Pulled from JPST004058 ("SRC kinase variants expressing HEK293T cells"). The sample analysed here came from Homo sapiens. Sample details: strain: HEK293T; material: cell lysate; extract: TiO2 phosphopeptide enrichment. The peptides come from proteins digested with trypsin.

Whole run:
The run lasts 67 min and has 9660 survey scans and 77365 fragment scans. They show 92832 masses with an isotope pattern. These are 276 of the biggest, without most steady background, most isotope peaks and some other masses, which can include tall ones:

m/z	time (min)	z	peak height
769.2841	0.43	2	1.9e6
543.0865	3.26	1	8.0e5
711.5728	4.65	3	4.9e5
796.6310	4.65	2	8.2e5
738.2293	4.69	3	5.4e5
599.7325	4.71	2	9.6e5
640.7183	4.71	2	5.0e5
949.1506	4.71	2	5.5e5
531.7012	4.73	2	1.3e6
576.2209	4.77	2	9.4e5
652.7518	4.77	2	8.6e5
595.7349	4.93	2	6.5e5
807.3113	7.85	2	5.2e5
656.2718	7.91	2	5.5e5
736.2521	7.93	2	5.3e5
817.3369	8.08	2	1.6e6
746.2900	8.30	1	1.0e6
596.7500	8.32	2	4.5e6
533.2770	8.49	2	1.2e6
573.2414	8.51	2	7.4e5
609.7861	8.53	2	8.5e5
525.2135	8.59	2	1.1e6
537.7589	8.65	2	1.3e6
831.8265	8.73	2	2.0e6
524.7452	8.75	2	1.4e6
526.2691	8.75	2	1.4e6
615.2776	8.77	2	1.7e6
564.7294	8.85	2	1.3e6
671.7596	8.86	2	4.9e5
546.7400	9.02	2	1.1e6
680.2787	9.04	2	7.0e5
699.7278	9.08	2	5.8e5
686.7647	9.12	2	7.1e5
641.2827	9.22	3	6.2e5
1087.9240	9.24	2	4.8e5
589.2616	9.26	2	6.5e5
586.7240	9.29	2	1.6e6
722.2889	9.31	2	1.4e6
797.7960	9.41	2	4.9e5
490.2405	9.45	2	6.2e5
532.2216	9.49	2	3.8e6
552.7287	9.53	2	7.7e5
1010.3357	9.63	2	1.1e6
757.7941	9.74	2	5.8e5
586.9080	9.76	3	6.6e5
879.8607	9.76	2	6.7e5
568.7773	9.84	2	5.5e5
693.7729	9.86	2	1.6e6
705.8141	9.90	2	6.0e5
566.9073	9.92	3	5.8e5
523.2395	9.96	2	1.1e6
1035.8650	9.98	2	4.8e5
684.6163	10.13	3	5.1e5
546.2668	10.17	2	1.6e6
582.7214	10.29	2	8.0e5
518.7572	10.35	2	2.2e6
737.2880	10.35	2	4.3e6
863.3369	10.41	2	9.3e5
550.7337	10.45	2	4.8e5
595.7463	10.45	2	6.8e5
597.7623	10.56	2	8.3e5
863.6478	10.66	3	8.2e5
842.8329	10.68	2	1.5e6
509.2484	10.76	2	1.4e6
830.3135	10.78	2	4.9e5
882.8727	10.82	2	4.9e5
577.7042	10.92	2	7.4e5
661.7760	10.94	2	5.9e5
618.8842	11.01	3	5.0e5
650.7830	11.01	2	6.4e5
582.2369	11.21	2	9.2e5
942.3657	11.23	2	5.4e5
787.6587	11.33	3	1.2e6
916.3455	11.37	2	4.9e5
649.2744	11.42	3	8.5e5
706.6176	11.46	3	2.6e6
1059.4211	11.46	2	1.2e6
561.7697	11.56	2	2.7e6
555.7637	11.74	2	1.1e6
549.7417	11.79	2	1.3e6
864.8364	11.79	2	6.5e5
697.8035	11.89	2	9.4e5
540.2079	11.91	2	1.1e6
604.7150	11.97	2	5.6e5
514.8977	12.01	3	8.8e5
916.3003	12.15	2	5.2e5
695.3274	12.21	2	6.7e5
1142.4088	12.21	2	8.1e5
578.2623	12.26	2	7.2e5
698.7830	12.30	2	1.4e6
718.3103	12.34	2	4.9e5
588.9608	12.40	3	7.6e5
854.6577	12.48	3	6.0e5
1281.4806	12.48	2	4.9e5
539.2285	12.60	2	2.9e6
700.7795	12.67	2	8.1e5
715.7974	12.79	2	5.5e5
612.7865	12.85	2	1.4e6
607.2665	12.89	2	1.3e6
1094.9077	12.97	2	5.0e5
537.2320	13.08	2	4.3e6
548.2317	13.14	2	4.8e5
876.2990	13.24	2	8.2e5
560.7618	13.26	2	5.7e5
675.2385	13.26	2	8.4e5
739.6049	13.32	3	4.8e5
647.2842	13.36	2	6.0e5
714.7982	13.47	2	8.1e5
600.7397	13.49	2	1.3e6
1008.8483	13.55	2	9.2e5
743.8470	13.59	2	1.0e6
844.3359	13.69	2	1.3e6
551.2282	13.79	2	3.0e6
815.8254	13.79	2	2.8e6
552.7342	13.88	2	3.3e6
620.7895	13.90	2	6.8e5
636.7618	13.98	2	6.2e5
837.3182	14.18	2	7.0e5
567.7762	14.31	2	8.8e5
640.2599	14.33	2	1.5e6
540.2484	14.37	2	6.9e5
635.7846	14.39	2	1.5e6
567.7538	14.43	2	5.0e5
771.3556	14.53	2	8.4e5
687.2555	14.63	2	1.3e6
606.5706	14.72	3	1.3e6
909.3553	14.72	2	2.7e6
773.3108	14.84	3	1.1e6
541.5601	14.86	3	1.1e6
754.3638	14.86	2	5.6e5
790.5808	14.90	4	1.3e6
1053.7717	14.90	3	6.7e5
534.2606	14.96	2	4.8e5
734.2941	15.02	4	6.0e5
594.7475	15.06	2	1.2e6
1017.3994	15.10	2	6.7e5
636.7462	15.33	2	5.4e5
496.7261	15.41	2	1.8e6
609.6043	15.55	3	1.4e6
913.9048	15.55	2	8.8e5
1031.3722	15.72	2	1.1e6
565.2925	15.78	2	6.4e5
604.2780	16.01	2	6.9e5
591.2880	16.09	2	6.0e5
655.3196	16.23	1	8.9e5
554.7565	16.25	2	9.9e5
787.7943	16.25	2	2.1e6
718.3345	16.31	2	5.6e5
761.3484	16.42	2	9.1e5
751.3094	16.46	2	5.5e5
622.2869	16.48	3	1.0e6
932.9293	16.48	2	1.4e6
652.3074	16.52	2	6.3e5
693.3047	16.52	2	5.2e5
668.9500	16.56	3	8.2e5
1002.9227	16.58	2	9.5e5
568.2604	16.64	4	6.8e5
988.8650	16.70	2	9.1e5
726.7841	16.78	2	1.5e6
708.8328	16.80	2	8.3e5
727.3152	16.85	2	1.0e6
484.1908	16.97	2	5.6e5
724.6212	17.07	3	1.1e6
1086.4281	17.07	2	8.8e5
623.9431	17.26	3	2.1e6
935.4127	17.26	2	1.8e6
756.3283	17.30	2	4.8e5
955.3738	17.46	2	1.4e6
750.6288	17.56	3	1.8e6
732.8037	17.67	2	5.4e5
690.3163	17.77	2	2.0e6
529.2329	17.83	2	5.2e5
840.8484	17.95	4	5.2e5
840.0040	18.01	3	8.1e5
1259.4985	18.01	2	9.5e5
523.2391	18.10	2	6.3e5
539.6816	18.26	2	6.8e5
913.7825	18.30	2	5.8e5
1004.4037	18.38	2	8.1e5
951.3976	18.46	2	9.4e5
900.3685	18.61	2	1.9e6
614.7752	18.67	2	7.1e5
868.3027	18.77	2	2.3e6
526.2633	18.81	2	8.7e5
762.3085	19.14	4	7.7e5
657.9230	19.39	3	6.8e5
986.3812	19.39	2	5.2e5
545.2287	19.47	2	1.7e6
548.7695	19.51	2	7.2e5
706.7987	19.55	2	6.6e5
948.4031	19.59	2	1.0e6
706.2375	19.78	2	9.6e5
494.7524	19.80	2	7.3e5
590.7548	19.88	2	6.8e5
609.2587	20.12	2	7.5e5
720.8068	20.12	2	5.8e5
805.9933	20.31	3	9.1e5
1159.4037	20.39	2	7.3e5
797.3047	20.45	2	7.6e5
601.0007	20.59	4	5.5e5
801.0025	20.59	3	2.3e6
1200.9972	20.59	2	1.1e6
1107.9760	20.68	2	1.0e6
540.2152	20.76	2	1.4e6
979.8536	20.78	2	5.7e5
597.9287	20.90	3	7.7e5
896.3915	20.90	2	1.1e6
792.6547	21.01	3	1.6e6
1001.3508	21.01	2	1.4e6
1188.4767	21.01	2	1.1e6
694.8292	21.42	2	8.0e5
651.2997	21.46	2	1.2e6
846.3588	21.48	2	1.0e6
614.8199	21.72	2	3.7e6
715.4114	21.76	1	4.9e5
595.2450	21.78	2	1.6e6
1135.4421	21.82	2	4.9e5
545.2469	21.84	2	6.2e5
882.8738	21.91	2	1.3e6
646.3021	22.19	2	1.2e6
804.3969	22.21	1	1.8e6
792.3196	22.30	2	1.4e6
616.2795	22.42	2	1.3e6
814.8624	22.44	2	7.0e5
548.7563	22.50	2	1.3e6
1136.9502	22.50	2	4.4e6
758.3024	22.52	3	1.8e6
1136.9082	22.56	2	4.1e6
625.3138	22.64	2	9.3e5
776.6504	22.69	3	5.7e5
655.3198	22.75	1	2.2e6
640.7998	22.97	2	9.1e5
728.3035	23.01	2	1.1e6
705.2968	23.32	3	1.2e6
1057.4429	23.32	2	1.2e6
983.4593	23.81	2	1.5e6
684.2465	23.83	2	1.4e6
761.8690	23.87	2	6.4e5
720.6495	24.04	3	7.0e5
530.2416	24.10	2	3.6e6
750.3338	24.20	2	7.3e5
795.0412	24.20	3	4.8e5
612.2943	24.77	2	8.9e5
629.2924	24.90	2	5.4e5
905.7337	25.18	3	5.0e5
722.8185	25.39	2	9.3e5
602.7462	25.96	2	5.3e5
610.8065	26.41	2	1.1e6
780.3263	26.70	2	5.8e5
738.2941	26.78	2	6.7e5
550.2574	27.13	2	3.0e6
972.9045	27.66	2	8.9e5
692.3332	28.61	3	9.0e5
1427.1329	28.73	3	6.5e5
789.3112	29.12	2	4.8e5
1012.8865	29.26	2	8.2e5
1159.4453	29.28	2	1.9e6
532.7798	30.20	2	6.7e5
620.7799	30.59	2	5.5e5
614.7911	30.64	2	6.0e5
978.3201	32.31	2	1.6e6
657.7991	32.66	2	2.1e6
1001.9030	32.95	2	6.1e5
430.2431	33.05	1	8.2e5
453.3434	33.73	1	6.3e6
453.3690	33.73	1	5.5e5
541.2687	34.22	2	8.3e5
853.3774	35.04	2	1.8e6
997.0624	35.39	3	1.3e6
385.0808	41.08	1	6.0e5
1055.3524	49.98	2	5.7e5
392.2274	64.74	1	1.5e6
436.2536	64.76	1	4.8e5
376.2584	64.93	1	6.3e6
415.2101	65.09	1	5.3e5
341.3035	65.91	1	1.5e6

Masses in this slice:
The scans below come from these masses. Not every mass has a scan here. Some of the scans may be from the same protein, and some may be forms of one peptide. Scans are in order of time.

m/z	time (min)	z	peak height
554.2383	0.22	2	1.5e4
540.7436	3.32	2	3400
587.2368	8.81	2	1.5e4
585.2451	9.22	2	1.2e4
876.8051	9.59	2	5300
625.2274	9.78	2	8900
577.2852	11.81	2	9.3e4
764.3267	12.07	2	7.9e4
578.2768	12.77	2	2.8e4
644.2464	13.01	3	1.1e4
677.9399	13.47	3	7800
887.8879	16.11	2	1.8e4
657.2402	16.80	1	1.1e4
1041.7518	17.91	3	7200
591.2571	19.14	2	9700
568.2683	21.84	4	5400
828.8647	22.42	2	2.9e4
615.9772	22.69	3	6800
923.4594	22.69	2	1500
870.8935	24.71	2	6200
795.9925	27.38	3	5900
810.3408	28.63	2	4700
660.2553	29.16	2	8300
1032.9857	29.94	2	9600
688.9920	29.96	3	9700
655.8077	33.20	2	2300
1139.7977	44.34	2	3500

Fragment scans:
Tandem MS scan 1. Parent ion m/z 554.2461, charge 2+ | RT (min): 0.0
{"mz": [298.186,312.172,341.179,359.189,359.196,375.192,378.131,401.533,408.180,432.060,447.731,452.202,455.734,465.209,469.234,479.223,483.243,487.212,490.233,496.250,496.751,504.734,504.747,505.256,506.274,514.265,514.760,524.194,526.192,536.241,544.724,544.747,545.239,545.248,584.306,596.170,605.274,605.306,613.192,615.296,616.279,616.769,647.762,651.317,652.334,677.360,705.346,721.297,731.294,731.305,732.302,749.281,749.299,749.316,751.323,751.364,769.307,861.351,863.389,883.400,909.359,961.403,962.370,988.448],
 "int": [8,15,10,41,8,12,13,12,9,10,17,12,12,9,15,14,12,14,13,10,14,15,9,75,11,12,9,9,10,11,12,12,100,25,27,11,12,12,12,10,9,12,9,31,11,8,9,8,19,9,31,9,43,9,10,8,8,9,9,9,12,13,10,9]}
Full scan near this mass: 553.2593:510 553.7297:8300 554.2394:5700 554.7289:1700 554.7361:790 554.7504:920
Peak labels: none
Candidates: unknown

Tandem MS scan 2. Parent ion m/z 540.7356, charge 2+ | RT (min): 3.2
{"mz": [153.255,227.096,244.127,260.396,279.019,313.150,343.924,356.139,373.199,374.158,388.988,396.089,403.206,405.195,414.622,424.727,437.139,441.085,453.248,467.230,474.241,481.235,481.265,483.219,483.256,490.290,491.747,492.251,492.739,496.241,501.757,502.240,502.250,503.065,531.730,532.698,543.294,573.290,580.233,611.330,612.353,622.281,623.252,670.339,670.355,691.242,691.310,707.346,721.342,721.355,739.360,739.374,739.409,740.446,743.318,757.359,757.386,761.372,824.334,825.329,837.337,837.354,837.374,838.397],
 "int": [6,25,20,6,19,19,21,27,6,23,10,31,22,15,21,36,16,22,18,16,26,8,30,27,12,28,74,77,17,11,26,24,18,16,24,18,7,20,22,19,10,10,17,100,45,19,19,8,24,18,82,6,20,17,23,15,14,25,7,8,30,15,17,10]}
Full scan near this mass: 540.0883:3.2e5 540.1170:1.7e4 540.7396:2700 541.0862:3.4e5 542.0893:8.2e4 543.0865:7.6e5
Peak labels:
405.195 y3 +EEK
502.250 y4 +P
573.290 y5 +A
670.339 y6 +P
837.337 y7 +S[Phospho]
483.219 y8++ +K
244.127 b2 +DK
739.360 y7-H3PO4
313.150 b3-H3PO4
481.235 b5-H3PO4
491.747 parent-H3PO4++
531.730 parent-H2O++
492.251 parent-H3PO4++ M+1
Candidates:
- DKS[Phospho]PAPEEK [high]
Protein: Serine/threonine-protein kinase MRCK gamma (CDC42BPG, Q6DT37)

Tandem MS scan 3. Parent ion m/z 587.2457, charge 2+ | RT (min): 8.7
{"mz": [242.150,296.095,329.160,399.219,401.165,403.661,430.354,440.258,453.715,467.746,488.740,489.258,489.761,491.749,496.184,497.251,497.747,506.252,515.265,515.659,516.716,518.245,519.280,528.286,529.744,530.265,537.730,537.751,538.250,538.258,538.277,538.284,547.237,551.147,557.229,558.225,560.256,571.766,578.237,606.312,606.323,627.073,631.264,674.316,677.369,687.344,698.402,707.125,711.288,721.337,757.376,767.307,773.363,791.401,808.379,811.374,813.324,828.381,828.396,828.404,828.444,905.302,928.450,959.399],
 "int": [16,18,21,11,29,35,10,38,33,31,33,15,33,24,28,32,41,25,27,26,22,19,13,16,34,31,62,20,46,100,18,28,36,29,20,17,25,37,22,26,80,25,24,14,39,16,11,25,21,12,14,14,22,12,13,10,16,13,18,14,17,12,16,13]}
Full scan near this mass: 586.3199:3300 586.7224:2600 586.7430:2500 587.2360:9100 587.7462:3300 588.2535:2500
Peak labels:
519.280 y5
606.323 y6 +S
677.369 y7 +A
791.401 y8 +N
551.147 b5-NH3
557.229 b6-H3PO4
538.258 parent-H3PO4++
578.237 parent-H2O++
Candidates:
- T[Phospho]NSNASTVSGR [medium]
- TNS[Phospho]NASTVSGR [very low]
Same sequence; the site is what is uncertain.
Protein: Forkhead box protein O3 (FOXO3, O43524)

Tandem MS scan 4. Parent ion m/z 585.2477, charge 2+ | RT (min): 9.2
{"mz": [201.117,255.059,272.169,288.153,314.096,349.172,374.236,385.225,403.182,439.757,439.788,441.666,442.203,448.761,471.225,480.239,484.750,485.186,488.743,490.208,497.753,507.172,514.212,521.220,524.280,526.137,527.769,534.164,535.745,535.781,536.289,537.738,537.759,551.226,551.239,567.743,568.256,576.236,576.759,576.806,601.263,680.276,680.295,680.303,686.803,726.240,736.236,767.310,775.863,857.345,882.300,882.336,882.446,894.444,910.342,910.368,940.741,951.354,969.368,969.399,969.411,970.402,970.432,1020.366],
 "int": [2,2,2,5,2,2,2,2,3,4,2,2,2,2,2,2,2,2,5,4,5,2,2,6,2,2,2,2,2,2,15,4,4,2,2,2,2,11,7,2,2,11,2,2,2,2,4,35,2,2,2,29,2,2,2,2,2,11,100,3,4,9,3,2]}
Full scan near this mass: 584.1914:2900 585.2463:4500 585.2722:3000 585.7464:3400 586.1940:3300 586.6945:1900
Peak labels:
349.172 y3 +DSK
551.226 y5 +SD
680.276 y6 +E
767.310 y7 +S
882.336 y8 +D
441.666 y8++
969.368 y9 +S
485.186 y9++
288.153 b3 +SLS
403.182 b4 +D
490.208 b5 +S
951.354 y9-H2O
576.236 parent-H2O++
Candidates:
- SLSDSESDDSK [high]
Protein: Chromobox protein homolog 3 (CBX3, Q13185)

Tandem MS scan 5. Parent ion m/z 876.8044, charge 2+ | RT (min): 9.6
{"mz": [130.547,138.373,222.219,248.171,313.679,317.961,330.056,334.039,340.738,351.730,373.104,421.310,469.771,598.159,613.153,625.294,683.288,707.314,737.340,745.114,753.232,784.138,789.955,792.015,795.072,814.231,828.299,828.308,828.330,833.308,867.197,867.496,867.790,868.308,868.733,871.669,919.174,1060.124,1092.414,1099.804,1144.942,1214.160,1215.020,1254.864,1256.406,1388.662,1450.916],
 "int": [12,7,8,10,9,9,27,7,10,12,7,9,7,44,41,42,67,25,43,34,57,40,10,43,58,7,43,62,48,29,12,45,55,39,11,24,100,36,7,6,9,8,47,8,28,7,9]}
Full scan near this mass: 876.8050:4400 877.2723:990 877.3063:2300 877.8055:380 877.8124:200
Peak labels: none
Candidates: no confident match

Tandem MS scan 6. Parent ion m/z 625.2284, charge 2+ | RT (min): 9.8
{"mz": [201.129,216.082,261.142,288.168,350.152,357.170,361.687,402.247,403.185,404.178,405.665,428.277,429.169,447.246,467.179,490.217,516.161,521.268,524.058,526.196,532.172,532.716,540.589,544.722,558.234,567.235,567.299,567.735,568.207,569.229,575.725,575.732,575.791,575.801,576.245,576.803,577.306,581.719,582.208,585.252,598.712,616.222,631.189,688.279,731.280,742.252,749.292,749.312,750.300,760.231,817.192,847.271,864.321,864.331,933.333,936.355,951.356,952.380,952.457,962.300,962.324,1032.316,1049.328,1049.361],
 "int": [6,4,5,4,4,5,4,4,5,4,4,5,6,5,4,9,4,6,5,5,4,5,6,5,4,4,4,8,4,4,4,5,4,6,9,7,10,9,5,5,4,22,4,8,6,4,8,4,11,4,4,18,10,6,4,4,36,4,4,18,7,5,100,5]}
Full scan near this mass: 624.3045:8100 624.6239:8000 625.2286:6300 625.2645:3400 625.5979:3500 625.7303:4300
Relative to scan 4, this peptide measures about 79.96 Da heavier. Shared peaks include scan 4's b4 and b5. Shifted by that mass: scan 4's y5 to 631.189, y6 to 760.231, y7 to 847.271, y8 to 962.300, y9 to 1049.328.
Peak labels:
631.189 y5
760.231 y6 +E
847.271 y7 +S
962.300 y8 +D
1049.328 y9 +S
581.719 y10++ +L
403.185 b4
490.217 b5 +S
936.355 b9
749.292 y7-H3PO4
864.321 y8-H3PO4
951.356 y9-H3PO4
1032.316 y9-NH3
516.161 y9-H2O++
532.716 y10-H3PO4++
688.279 b7-H2O
576.245 parent-H3PO4++
616.222 parent-H2O++
Candidates:
- SLSDSESDDS[Phospho]K [medium]
- SLSDSES[Phospho]DDSK [very low]
Same sequence; the site is what is uncertain.
Protein: Chromobox protein homolog 3 (CBX3, Q13185)

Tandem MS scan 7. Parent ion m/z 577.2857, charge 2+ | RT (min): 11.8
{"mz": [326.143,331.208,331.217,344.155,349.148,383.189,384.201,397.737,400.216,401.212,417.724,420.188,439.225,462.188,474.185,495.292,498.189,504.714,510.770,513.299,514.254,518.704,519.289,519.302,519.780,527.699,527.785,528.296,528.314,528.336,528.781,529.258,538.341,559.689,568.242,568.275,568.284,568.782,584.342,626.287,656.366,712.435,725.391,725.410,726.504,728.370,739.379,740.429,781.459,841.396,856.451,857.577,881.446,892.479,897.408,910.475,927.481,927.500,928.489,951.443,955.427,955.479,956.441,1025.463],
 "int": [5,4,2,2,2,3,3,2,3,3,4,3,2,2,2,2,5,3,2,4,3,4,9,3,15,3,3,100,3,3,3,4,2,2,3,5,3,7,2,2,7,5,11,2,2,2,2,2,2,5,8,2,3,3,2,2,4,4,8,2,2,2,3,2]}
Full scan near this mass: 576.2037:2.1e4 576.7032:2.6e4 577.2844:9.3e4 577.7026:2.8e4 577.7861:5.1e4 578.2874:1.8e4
Peak labels:
498.189 y4
897.408 y9
1025.463 y11 +AG
401.212 b5
656.366 b8 +AAL
400.216 y4-H3PO4
513.299 y5-H3PO4
584.342 y6-H3PO4
856.451 y10-H3PO4
927.481 y11-H3PO4
504.714 y11-NH3++
725.391 b9-H3PO4
528.296 parent-H3PO4++
568.275 parent-H2O++
568.782 parent-NH3++
Candidates:
- KAGGSAALS[Phospho]PSK [medium]
- KAGGSAALSPS[Phospho]K [very low]
Same sequence; the site is what is uncertain.
Protein: Histone H1.10 (H1-10, Q92522)

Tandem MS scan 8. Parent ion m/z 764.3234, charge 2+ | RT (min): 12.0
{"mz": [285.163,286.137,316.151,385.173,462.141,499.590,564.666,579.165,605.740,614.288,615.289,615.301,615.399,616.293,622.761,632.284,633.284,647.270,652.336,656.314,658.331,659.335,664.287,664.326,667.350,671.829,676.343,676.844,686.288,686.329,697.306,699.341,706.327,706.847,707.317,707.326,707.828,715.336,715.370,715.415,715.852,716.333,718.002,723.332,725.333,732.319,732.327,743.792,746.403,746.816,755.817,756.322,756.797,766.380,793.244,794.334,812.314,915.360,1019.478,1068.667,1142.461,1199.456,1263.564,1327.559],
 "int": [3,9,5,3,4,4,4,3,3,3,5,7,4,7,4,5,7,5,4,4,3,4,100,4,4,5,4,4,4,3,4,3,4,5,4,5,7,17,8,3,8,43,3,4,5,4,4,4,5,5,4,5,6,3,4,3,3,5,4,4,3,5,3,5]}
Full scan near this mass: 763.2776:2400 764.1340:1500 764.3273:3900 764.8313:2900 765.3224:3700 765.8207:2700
Peak labels: none
Candidates: no confident match

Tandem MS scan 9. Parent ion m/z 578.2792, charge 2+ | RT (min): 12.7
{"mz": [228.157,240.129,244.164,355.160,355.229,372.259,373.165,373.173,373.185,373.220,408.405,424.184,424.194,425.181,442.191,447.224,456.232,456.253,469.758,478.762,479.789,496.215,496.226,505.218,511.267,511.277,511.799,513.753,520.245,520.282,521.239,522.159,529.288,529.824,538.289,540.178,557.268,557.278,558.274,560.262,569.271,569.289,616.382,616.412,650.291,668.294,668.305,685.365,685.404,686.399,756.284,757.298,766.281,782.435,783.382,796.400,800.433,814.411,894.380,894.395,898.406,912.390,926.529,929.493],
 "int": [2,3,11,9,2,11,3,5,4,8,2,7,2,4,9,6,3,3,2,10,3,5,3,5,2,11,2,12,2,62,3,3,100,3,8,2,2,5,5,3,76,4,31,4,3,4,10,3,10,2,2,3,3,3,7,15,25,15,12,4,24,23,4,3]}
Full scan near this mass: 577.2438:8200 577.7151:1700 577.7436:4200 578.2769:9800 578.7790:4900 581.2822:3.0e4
Peak labels:
244.164 y2 +PK
372.259 y3 +K
616.382 y5 +PF
783.382 y6 +S[Phospho]
898.406 y7 +D
513.753 y8++ +K
373.173 b3 +EKD
540.178 b4 +S[Phospho]
912.390 b7 +PFK
505.218 b8++ +P
355.229 y3-NH3
685.404 y6-H3PO4
800.433 y7-H3PO4
355.160 b3-H2O
442.191 b4-H3PO4
522.159 b4-H2O
766.281 b6-H2O
814.411 b7-H3PO4
894.380 b7-H2O
456.232 b8-H3PO4++
496.215 b8-H2O++
529.288 parent-H3PO4++
569.271 parent-H2O++
Candidates:
- EKDS[Phospho]PFKPK [high]
Protein: Retinoblastoma-binding protein 5 (RBBP5, Q15291)

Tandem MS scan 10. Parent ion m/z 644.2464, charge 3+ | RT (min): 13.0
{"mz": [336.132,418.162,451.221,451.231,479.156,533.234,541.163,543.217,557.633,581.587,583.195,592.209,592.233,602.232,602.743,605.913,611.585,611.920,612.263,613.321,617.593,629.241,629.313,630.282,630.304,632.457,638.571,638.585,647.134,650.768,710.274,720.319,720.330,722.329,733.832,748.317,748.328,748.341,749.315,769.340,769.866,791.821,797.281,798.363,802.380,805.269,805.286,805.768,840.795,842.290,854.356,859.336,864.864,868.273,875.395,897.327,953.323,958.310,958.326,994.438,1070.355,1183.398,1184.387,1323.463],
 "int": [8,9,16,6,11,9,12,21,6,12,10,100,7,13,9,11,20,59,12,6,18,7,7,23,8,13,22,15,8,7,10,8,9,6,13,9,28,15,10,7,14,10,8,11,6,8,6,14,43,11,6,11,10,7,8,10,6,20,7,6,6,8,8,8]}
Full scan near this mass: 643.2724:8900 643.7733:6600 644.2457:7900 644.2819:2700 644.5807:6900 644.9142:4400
Peak labels:
533.234 y4
630.282 y5 +P
797.281 y6 +S[Phospho]
479.156 y7++ +C[Carbamidomethyl]
1183.398 y9 +PE
592.209 y9++
805.269 y12++ +EC[Carbamidomethyl]H
840.795 y13++ +A
897.327 y14++ +I
451.231 b4
748.317 b6 +C[Carbamidomethyl]H
612.263 y5-H2O
859.336 y7-H3PO4
543.217 y9-H3PO4++
583.195 y9-H2O++
602.232 b10-H3PO4++
650.768 b11-H3PO4++
720.319 a6
611.585 parent-H3PO4+++
638.571 parent-NH3+++
805.768 y12++ M+1
Candidates:
- HIAEC[Carbamidomethyl]HPEC[Carbamidomethyl]S[Phospho]PNEDR [high]
Protein: Zinc finger protein 521 (ZNF521, Q96K83)

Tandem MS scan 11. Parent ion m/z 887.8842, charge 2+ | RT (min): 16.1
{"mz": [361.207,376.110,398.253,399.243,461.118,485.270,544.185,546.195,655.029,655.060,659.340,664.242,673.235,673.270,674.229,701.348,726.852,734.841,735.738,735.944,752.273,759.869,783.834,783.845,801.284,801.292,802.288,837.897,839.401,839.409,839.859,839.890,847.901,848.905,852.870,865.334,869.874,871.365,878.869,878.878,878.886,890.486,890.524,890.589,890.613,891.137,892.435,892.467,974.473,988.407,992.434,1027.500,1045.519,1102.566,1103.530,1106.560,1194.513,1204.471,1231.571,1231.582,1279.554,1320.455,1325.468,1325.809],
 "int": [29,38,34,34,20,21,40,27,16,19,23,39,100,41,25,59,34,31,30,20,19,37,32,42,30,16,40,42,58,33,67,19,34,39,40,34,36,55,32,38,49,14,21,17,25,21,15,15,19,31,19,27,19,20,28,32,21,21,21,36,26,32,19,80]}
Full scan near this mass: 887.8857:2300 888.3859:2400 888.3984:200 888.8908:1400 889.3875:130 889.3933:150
Peak labels:
485.270 y5
659.340 y7 +SS
974.473 y10 +SVE
1045.519 y11 +A
1231.582 y13 +EG
783.834 y16++ +S[Phospho]PA
544.185 b5
673.235 b6 +E
801.292 b8 +GA
1027.500 y11-H2O
734.841 y16-H3PO4++
1279.554 b14-H3PO4
878.878 parent-H2O++
Candidates:
- AHS[Phospho]PAEGASVESSSPGPK [fairly high]
Protein: Folliculin (FLCN, Q8NFG4)

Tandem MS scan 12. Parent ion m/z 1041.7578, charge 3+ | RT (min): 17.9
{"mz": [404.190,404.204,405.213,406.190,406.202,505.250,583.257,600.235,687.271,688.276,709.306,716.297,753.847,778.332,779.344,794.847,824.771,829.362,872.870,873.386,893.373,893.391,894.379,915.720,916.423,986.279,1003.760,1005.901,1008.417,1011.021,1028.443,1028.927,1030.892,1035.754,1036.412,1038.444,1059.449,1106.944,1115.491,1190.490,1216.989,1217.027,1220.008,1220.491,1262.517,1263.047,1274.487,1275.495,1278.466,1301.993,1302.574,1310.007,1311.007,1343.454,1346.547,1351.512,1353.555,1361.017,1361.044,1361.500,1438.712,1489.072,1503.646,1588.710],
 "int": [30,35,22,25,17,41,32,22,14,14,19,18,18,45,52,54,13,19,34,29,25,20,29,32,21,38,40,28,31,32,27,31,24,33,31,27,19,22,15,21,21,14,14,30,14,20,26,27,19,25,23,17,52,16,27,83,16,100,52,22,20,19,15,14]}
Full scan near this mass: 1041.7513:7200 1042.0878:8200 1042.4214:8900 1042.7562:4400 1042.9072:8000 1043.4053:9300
Peak labels:
404.190 y3 +PC[Carbamidomethyl]K
505.250 y4 +T
778.332 y7 +SDA
893.373 y8 +D
1361.500 y12
1190.490 y23++
1262.517 y25++ +SG
600.235 b6
687.271 b7 +S
1588.710 b17
794.847 b17++
1216.989 b25++
1274.487 b26++ +D
1310.007 b27++ +A
1489.072 b30++ +TPC[Carbamidomethyl]
829.362 b18-H2O++
872.870 b19-H2O++
1106.944 b23-H2O++
1351.512 b28-H2O++
1035.754 parent-H2O+++
Candidates:
- HSSNSSSGPVSSSSATQSSS[Phospho]SDVDSDATPC[Carbamidomethyl]K [very low]
- HSSNSSSGPVSSSSATQSSSS[Phospho]DVDSDATPC[Carbamidomethyl]K [very low]
- HSSNSSSGPVSSSSATQS[Phospho]SSSDVDSDATPC[Carbamidomethyl]K [very low]
- HSSNSSSGPVSSSSATQSS[Phospho]SSDVDSDATPC[Carbamidomethyl]K [very low]
Same sequence; the site is what is uncertain.
Protein: Isoform 3 of Terminal nucleotidyltransferase 4B (TENT4B, Q8NDF8-3) (or a close relative), if the peptide is right

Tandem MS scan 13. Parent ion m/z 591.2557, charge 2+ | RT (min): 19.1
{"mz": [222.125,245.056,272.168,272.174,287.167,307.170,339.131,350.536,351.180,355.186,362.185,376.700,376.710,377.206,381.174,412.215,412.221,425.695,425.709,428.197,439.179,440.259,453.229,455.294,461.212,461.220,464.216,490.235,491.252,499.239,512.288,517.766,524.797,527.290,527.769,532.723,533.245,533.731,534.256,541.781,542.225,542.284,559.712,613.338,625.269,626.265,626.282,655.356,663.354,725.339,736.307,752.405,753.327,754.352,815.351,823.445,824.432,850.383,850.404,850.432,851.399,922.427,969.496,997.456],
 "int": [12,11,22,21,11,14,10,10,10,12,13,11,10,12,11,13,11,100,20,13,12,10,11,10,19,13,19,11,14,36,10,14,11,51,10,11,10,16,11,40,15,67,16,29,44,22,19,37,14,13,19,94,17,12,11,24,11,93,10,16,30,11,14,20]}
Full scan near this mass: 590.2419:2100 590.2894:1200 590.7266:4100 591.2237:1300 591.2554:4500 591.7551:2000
Peak labels:
272.174 y2 +PR
625.269 y5 +SVS[Phospho]
753.327 y6 +Q
850.383 y7 +P
425.695 y7++
461.212 y8++ +A
440.259 y4-H3PO4
527.290 y5-H3PO4
655.356 y6-H3PO4
736.307 y6-NH3
752.405 y7-H3PO4
376.710 y7-H3PO4++
823.445 y8-H3PO4
412.221 y8-H3PO4++
626.265 b6-H2O
725.339 b7-H2O
428.197 int MAPQ
Candidates:
- EMAPQSVS[Phospho]PR [high]
Protein: Prospero homeobox protein 1 (PROX1, Q92786)

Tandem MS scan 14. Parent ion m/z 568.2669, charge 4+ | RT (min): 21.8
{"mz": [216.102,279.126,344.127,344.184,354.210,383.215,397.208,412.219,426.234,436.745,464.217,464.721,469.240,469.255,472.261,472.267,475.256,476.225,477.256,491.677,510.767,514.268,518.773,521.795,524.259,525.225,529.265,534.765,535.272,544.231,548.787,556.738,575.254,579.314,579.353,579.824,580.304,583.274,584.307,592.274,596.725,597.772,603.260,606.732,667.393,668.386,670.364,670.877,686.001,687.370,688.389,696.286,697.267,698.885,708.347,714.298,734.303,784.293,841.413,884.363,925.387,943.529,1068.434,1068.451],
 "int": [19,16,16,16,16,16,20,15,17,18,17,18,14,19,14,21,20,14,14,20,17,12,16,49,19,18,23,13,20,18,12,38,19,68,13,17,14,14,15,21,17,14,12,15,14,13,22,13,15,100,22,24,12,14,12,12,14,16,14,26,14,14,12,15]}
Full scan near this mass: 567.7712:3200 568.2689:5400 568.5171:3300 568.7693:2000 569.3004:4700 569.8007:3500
Peak labels:
687.370 y6
344.184 y6++
436.745 y8++ +GK
943.529 y9 +A
472.267 y9++
521.795 y10++ +V
579.314 y11++ +D
603.260 b5
670.364 y13-H3PO4++
714.298 b6-H2O
491.677 b8-H2O++
469.240 int KPNE
Candidates:
- ESKEEETS[Phospho]IDVAGKPNEVTK [medium]
- ESKEEET[Phospho]SIDVAGKPNEVTK [very low]
Same sequence; the site is what is uncertain.
Protein: Monocarboxylate transporter 1 (SLC16A1, P53985)

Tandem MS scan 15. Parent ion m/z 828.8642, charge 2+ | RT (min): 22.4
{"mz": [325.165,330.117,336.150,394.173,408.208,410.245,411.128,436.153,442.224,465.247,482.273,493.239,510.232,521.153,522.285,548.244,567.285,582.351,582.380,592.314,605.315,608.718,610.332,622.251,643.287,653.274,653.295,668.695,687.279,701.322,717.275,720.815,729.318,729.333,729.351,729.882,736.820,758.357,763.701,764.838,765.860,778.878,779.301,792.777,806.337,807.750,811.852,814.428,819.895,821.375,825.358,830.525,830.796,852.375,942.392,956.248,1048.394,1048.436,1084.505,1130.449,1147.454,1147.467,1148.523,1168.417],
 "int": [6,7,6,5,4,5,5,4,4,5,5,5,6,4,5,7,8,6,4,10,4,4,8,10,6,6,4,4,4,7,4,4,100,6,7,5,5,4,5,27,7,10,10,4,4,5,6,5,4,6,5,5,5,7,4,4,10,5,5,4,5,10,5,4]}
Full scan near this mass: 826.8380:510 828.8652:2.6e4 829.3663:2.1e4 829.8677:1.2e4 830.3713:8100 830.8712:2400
Peak labels:
1048.394 y7
1147.454 y8 +V
729.318 y11++ +PNV
764.838 y12++ +A
852.375 b8
687.279 y5-NH3
1130.449 y8-NH3
720.815 y11-NH3++
394.173 b5-NH3
493.239 b6-NH3
592.314 b7-NH3
653.274 int PNVVY[Phospho]
Candidates:
- GAAPNVVY[Phospho]TY[Phospho]TGKR [medium]
- GAAPNVVY[Phospho]TYT[Phospho]GKR [very low]
Same sequence; the site is what is uncertain.
Protein: Cleavage and polyadenylation specificity factor subunit 6 (CPSF6, Q16630)

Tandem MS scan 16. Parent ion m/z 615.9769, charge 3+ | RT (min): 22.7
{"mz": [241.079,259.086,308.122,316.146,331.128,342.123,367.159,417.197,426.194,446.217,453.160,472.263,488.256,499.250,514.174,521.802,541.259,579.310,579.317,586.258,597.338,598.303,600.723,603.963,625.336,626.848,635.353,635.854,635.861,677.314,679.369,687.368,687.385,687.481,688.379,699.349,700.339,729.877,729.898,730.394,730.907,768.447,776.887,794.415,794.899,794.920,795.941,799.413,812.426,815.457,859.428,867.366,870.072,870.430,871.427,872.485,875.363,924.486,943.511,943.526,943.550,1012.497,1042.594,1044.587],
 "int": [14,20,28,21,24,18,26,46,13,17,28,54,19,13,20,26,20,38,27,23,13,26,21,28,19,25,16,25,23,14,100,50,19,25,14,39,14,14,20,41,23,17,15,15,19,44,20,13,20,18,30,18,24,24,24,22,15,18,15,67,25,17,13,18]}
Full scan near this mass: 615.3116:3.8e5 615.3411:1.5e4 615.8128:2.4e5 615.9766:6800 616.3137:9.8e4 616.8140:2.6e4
Peak labels:
687.368 y6
815.457 y7 +K
872.485 y8 +G
943.526 y9 +A
472.263 y9++
1042.594 y10 +V
521.802 y10++
579.310 y11++ +D
635.854 y12++ +I
679.369 y13++ +S
729.898 y14++ +T
794.415 y15++ +E
626.848 y12-H2O++
241.079 b2-H2O
677.314 b13-NH3++
417.197 int TSID
541.259 int PNEVT
Candidates:
- EEETSIDVAGKPNEVTK [high]
Protein: Monocarboxylate transporter 1 (SLC16A1, P53985)

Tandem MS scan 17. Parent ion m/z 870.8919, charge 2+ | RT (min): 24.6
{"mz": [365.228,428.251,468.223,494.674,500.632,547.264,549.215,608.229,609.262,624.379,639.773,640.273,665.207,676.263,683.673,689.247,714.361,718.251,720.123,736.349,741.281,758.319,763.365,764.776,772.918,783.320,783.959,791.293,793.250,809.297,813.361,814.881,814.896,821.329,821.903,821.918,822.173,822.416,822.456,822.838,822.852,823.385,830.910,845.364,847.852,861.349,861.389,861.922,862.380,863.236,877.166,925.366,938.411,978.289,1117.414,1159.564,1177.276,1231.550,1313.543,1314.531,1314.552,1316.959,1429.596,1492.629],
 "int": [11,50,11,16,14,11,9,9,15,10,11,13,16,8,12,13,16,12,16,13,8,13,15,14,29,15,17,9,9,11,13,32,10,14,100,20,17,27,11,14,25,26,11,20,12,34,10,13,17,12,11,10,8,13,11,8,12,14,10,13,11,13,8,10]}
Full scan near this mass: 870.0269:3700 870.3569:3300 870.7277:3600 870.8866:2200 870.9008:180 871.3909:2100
Peak labels:
428.251 y4
624.379 y6 +PV
1117.414 b9
1313.543 b11 +PV
714.361 y13-H3PO4++
608.229 b5-H2O
809.297 b7-H3PO4
821.903 parent-H3PO4++
862.380 parent-NH3++
1314.552 b11 M+1
Candidates:
- SQS[Phospho]RSNS[Phospho]PLPVPPSK [very low]
- SQSRS[Phospho]NS[Phospho]PLPVPPSK [very low]
- S[Phospho]QSRSNS[Phospho]PLPVPPSK [very low]
Same sequence; the site is what is uncertain.
Protein: Serine/arginine-rich splicing factor 6 (SRSF6, Q13247), if the peptide is right

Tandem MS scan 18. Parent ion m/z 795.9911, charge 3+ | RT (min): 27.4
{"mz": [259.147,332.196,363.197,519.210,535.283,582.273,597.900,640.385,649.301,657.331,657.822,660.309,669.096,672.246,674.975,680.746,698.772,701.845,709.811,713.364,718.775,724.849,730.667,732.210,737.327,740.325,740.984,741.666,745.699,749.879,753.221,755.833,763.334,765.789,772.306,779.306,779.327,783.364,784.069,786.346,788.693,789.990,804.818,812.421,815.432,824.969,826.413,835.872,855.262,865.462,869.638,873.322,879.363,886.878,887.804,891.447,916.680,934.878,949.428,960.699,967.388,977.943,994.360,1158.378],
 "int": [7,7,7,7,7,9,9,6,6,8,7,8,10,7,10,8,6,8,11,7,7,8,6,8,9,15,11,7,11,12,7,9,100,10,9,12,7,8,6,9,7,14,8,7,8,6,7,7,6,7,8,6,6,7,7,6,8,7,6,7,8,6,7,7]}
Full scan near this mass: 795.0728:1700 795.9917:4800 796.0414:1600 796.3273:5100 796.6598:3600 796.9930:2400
Peak labels:
649.301 y5
680.746 y10++
765.789 y12++ +GL
934.878 y16++
740.325 y19+++ +PPR
582.273 b11++
804.818 b14++ +Y[Phospho]SD
259.147 b5-H3PO4++
755.833 b14-H3PO4++
763.334 parent-H3PO4+++
789.990 parent-H2O+++
Candidates:
- S[Phospho]PPRPSPGGLHY[Phospho]SDEDIC[Carbamidomethyl]NK [medium]
Protein: Protein sidekick-1 (SDK1, Q7Z5N4), if the peptide is right

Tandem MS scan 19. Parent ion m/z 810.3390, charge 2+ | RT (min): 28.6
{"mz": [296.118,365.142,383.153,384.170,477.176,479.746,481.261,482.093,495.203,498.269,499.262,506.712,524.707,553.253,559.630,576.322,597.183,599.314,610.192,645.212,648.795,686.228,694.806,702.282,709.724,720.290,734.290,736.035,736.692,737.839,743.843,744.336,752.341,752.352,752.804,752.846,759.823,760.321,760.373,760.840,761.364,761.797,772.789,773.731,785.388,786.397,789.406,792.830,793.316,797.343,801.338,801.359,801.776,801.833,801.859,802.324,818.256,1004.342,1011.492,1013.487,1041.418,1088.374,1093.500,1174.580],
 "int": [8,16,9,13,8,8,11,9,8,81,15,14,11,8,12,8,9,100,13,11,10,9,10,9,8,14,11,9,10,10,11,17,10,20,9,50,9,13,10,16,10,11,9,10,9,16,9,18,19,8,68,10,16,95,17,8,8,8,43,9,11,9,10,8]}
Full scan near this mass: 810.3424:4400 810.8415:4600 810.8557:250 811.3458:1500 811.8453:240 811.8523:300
Peak labels:
498.269 y4
599.314 y5 +T
785.388 y6 +W
1011.492 y8 +PE
648.795 y11-H3PO4++
296.118 b3-NH3
818.256 b7-NH3
1004.342 b8-NH3
761.364 parent-H3PO4++
801.338 parent-H2O++
801.833 parent-NH3++
Candidates:
- QPSS[Phospho]EPEWTPEPR [low]
- QPS[Phospho]SEPEWTPEPR [very low]
Same sequence; the site is what is uncertain.
Protein: Protein PRRC2B (PRRC2B, Q5JSZ5)

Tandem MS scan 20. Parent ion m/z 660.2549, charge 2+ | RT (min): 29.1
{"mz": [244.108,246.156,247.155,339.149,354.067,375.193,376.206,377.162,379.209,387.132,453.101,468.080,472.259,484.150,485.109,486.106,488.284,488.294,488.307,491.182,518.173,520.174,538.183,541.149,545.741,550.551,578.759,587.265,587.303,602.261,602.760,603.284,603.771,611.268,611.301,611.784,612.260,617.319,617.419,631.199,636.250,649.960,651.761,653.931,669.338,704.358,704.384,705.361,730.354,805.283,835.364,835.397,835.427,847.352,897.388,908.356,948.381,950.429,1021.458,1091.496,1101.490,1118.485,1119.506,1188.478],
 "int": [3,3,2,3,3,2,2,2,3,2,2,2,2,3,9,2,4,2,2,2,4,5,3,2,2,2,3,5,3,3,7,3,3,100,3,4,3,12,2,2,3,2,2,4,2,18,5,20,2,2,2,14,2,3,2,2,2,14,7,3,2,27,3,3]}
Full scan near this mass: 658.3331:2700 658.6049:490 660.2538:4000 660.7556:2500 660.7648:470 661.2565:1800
Peak labels:
246.156 y2 +AR
375.193 y3 +E
488.284 y4 +I
617.319 y5 +E
704.358 y6 +S
835.397 y7 +M
950.429 y8 +D
1021.458 y9 +A
1188.478 y10 +S[Phospho]
485.109 b4
545.741 y10-H3PO4++
387.132 b4-H3PO4
518.173 b5-H3PO4
611.268 parent-H3PO4++
354.067 int S[Phospho]AD
Candidates:
- MS[Phospho]ADMSEIEAR [high]
Protein: Mitogen-activated protein kinase kinase kinase 7 (MAP3K7, O43318)

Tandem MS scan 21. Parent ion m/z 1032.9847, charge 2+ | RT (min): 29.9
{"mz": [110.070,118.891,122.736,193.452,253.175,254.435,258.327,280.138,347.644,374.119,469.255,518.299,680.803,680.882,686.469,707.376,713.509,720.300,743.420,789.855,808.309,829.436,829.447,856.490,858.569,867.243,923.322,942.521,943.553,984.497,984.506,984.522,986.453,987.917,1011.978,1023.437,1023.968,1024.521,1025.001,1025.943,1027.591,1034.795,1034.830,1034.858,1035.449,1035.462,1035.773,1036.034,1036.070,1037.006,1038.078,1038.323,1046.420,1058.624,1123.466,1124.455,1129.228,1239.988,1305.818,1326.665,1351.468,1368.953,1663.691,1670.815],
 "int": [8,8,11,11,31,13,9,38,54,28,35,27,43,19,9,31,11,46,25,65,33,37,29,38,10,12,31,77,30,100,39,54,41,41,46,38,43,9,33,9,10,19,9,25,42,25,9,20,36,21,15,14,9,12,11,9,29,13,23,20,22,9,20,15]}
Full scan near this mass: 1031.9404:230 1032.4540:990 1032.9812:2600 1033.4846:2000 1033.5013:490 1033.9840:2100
Peak labels:
829.436 y7
942.521 y8 +L
1670.815 y15
923.322 b8
1023.968 parent-H2O++
Candidates:
- RAS[Phospho]PNSDDTVLSPQELQK [fairly high]
- RASPNS[Phospho]DDTVLSPQELQK [very low]
Same sequence; the site is what is uncertain.
Protein: Armadillo repeat-containing X-linked protein 3 (ARMCX3, Q9UH62)

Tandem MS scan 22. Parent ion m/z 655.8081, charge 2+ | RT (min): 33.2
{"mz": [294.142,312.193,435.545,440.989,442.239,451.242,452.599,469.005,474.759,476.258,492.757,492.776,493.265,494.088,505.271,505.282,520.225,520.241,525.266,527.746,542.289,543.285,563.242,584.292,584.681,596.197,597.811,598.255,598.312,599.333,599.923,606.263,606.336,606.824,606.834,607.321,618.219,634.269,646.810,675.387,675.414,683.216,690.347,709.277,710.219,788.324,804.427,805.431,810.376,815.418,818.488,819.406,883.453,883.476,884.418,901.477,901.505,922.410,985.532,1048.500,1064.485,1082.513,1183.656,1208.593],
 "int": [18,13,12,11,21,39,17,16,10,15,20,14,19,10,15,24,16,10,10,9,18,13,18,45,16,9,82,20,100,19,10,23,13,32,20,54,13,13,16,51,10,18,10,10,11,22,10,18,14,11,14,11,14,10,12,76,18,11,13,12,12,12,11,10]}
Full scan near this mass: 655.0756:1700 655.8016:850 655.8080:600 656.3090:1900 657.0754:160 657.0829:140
Peak labels:
505.282 y4
675.387 y6 +GL
804.427 y7 +E
901.477 y8 +P
451.242 y8++
1082.513 y9 +T[Phospho]
883.476 y8-H2O
442.239 y8-H2O++
1064.485 y9-H2O
492.757 y9-H3PO4++
542.289 y10-H3PO4++
618.219 b5-H2O
788.324 b7-H2O
606.824 parent-H3PO4++
646.810 parent-H2O++
525.266 int PEGLQ
Candidates:
- EVT[Phospho]PEGLQMVK [high]
Protein: Bifunctional phosphoribosylaminoimidazole carboxylase/phosphoribosylaminoimidazole succinocarboxamide synthetase (PAICS, P22234)

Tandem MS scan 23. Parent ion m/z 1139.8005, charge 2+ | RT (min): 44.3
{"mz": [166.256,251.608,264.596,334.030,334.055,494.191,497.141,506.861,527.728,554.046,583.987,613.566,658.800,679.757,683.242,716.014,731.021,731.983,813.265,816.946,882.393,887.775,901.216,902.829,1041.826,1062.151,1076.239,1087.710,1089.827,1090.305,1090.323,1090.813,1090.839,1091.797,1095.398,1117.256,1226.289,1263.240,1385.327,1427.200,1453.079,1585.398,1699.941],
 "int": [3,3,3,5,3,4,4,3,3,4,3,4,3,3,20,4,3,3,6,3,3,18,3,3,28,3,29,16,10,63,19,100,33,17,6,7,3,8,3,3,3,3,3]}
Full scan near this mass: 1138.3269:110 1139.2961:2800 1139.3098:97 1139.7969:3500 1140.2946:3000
Peak labels: none
Candidates: unassigned

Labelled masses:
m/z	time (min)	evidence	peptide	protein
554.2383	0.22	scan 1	no label	-
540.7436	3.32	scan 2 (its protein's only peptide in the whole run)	DKS[Phospho]PAPEEK	CDC42BPG (rests on one peptide)
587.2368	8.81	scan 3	T[Phospho]NSNASTVSGR (site uncertain)	FOXO3
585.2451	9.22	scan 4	SLSDSESDDSK	CBX3
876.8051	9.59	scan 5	no label	-
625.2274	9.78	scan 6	SLSDSESDDS[Phospho]K (site uncertain)	CBX3
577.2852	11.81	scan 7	KAGGSAALS[Phospho]PSK (site uncertain)	H1-10
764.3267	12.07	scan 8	no label	-
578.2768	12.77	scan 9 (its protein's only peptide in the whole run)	EKDS[Phospho]PFKPK	RBBP5 (rests on one peptide)
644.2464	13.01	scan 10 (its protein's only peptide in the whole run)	HIAEC[Carbamidomethyl]HPEC[Carbamidomethyl]S[Phospho]PNEDR	ZNF521 (rests on one peptide)
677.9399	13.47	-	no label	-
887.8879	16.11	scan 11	AHS[Phospho]PAEGASVESSSPGPK	FLCN
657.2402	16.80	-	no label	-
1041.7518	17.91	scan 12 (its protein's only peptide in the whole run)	HSSNSSSGPVSSSSATQSSS[Phospho]SDVDSDATPC[Carbamidomethyl]K (only a guess)	TENT4B (or a close relative), if the peptide is right (rests on one peptide)
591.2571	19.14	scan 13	EMAPQSVS[Phospho]PR	PROX1
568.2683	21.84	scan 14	ESKEEETS[Phospho]IDVAGKPNEVTK (site uncertain)	SLC16A1
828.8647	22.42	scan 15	GAAPNVVY[Phospho]TY[Phospho]TGKR (site uncertain)	CPSF6
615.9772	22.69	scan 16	EEETSIDVAGKPNEVTK	SLC16A1
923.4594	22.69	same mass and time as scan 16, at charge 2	EEETSIDVAGKPNEVTK	SLC16A1
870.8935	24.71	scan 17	SQS[Phospho]RSNS[Phospho]PLPVPPSK (only a guess)	SRSF6, if the peptide is right
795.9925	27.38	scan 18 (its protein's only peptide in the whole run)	S[Phospho]PPRPSPGGLHY[Phospho]SDEDIC[Carbamidomethyl]NK (uncertain)	SDK1, if the peptide is right (rests on one peptide)
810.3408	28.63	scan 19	QPSS[Phospho]EPEWTPEPR (site uncertain)	PRRC2B
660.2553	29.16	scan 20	MS[Phospho]ADMSEIEAR	MAP3K7
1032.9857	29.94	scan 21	RAS[Phospho]PNSDDTVLSPQELQK (site uncertain)	ARMCX3
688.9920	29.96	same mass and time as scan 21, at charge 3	RAS[Phospho]PNSDDTVLSPQELQK (site uncertain)	ARMCX3
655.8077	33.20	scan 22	EVT[Phospho]PEGLQMVK	PAICS
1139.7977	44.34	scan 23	no label	-

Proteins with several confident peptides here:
- Scans 14 and 16: 2 peptides of Monocarboxylate transporter 1 (SLC16A1, P53985). These scans cover residues 460-479 of its 500 residues.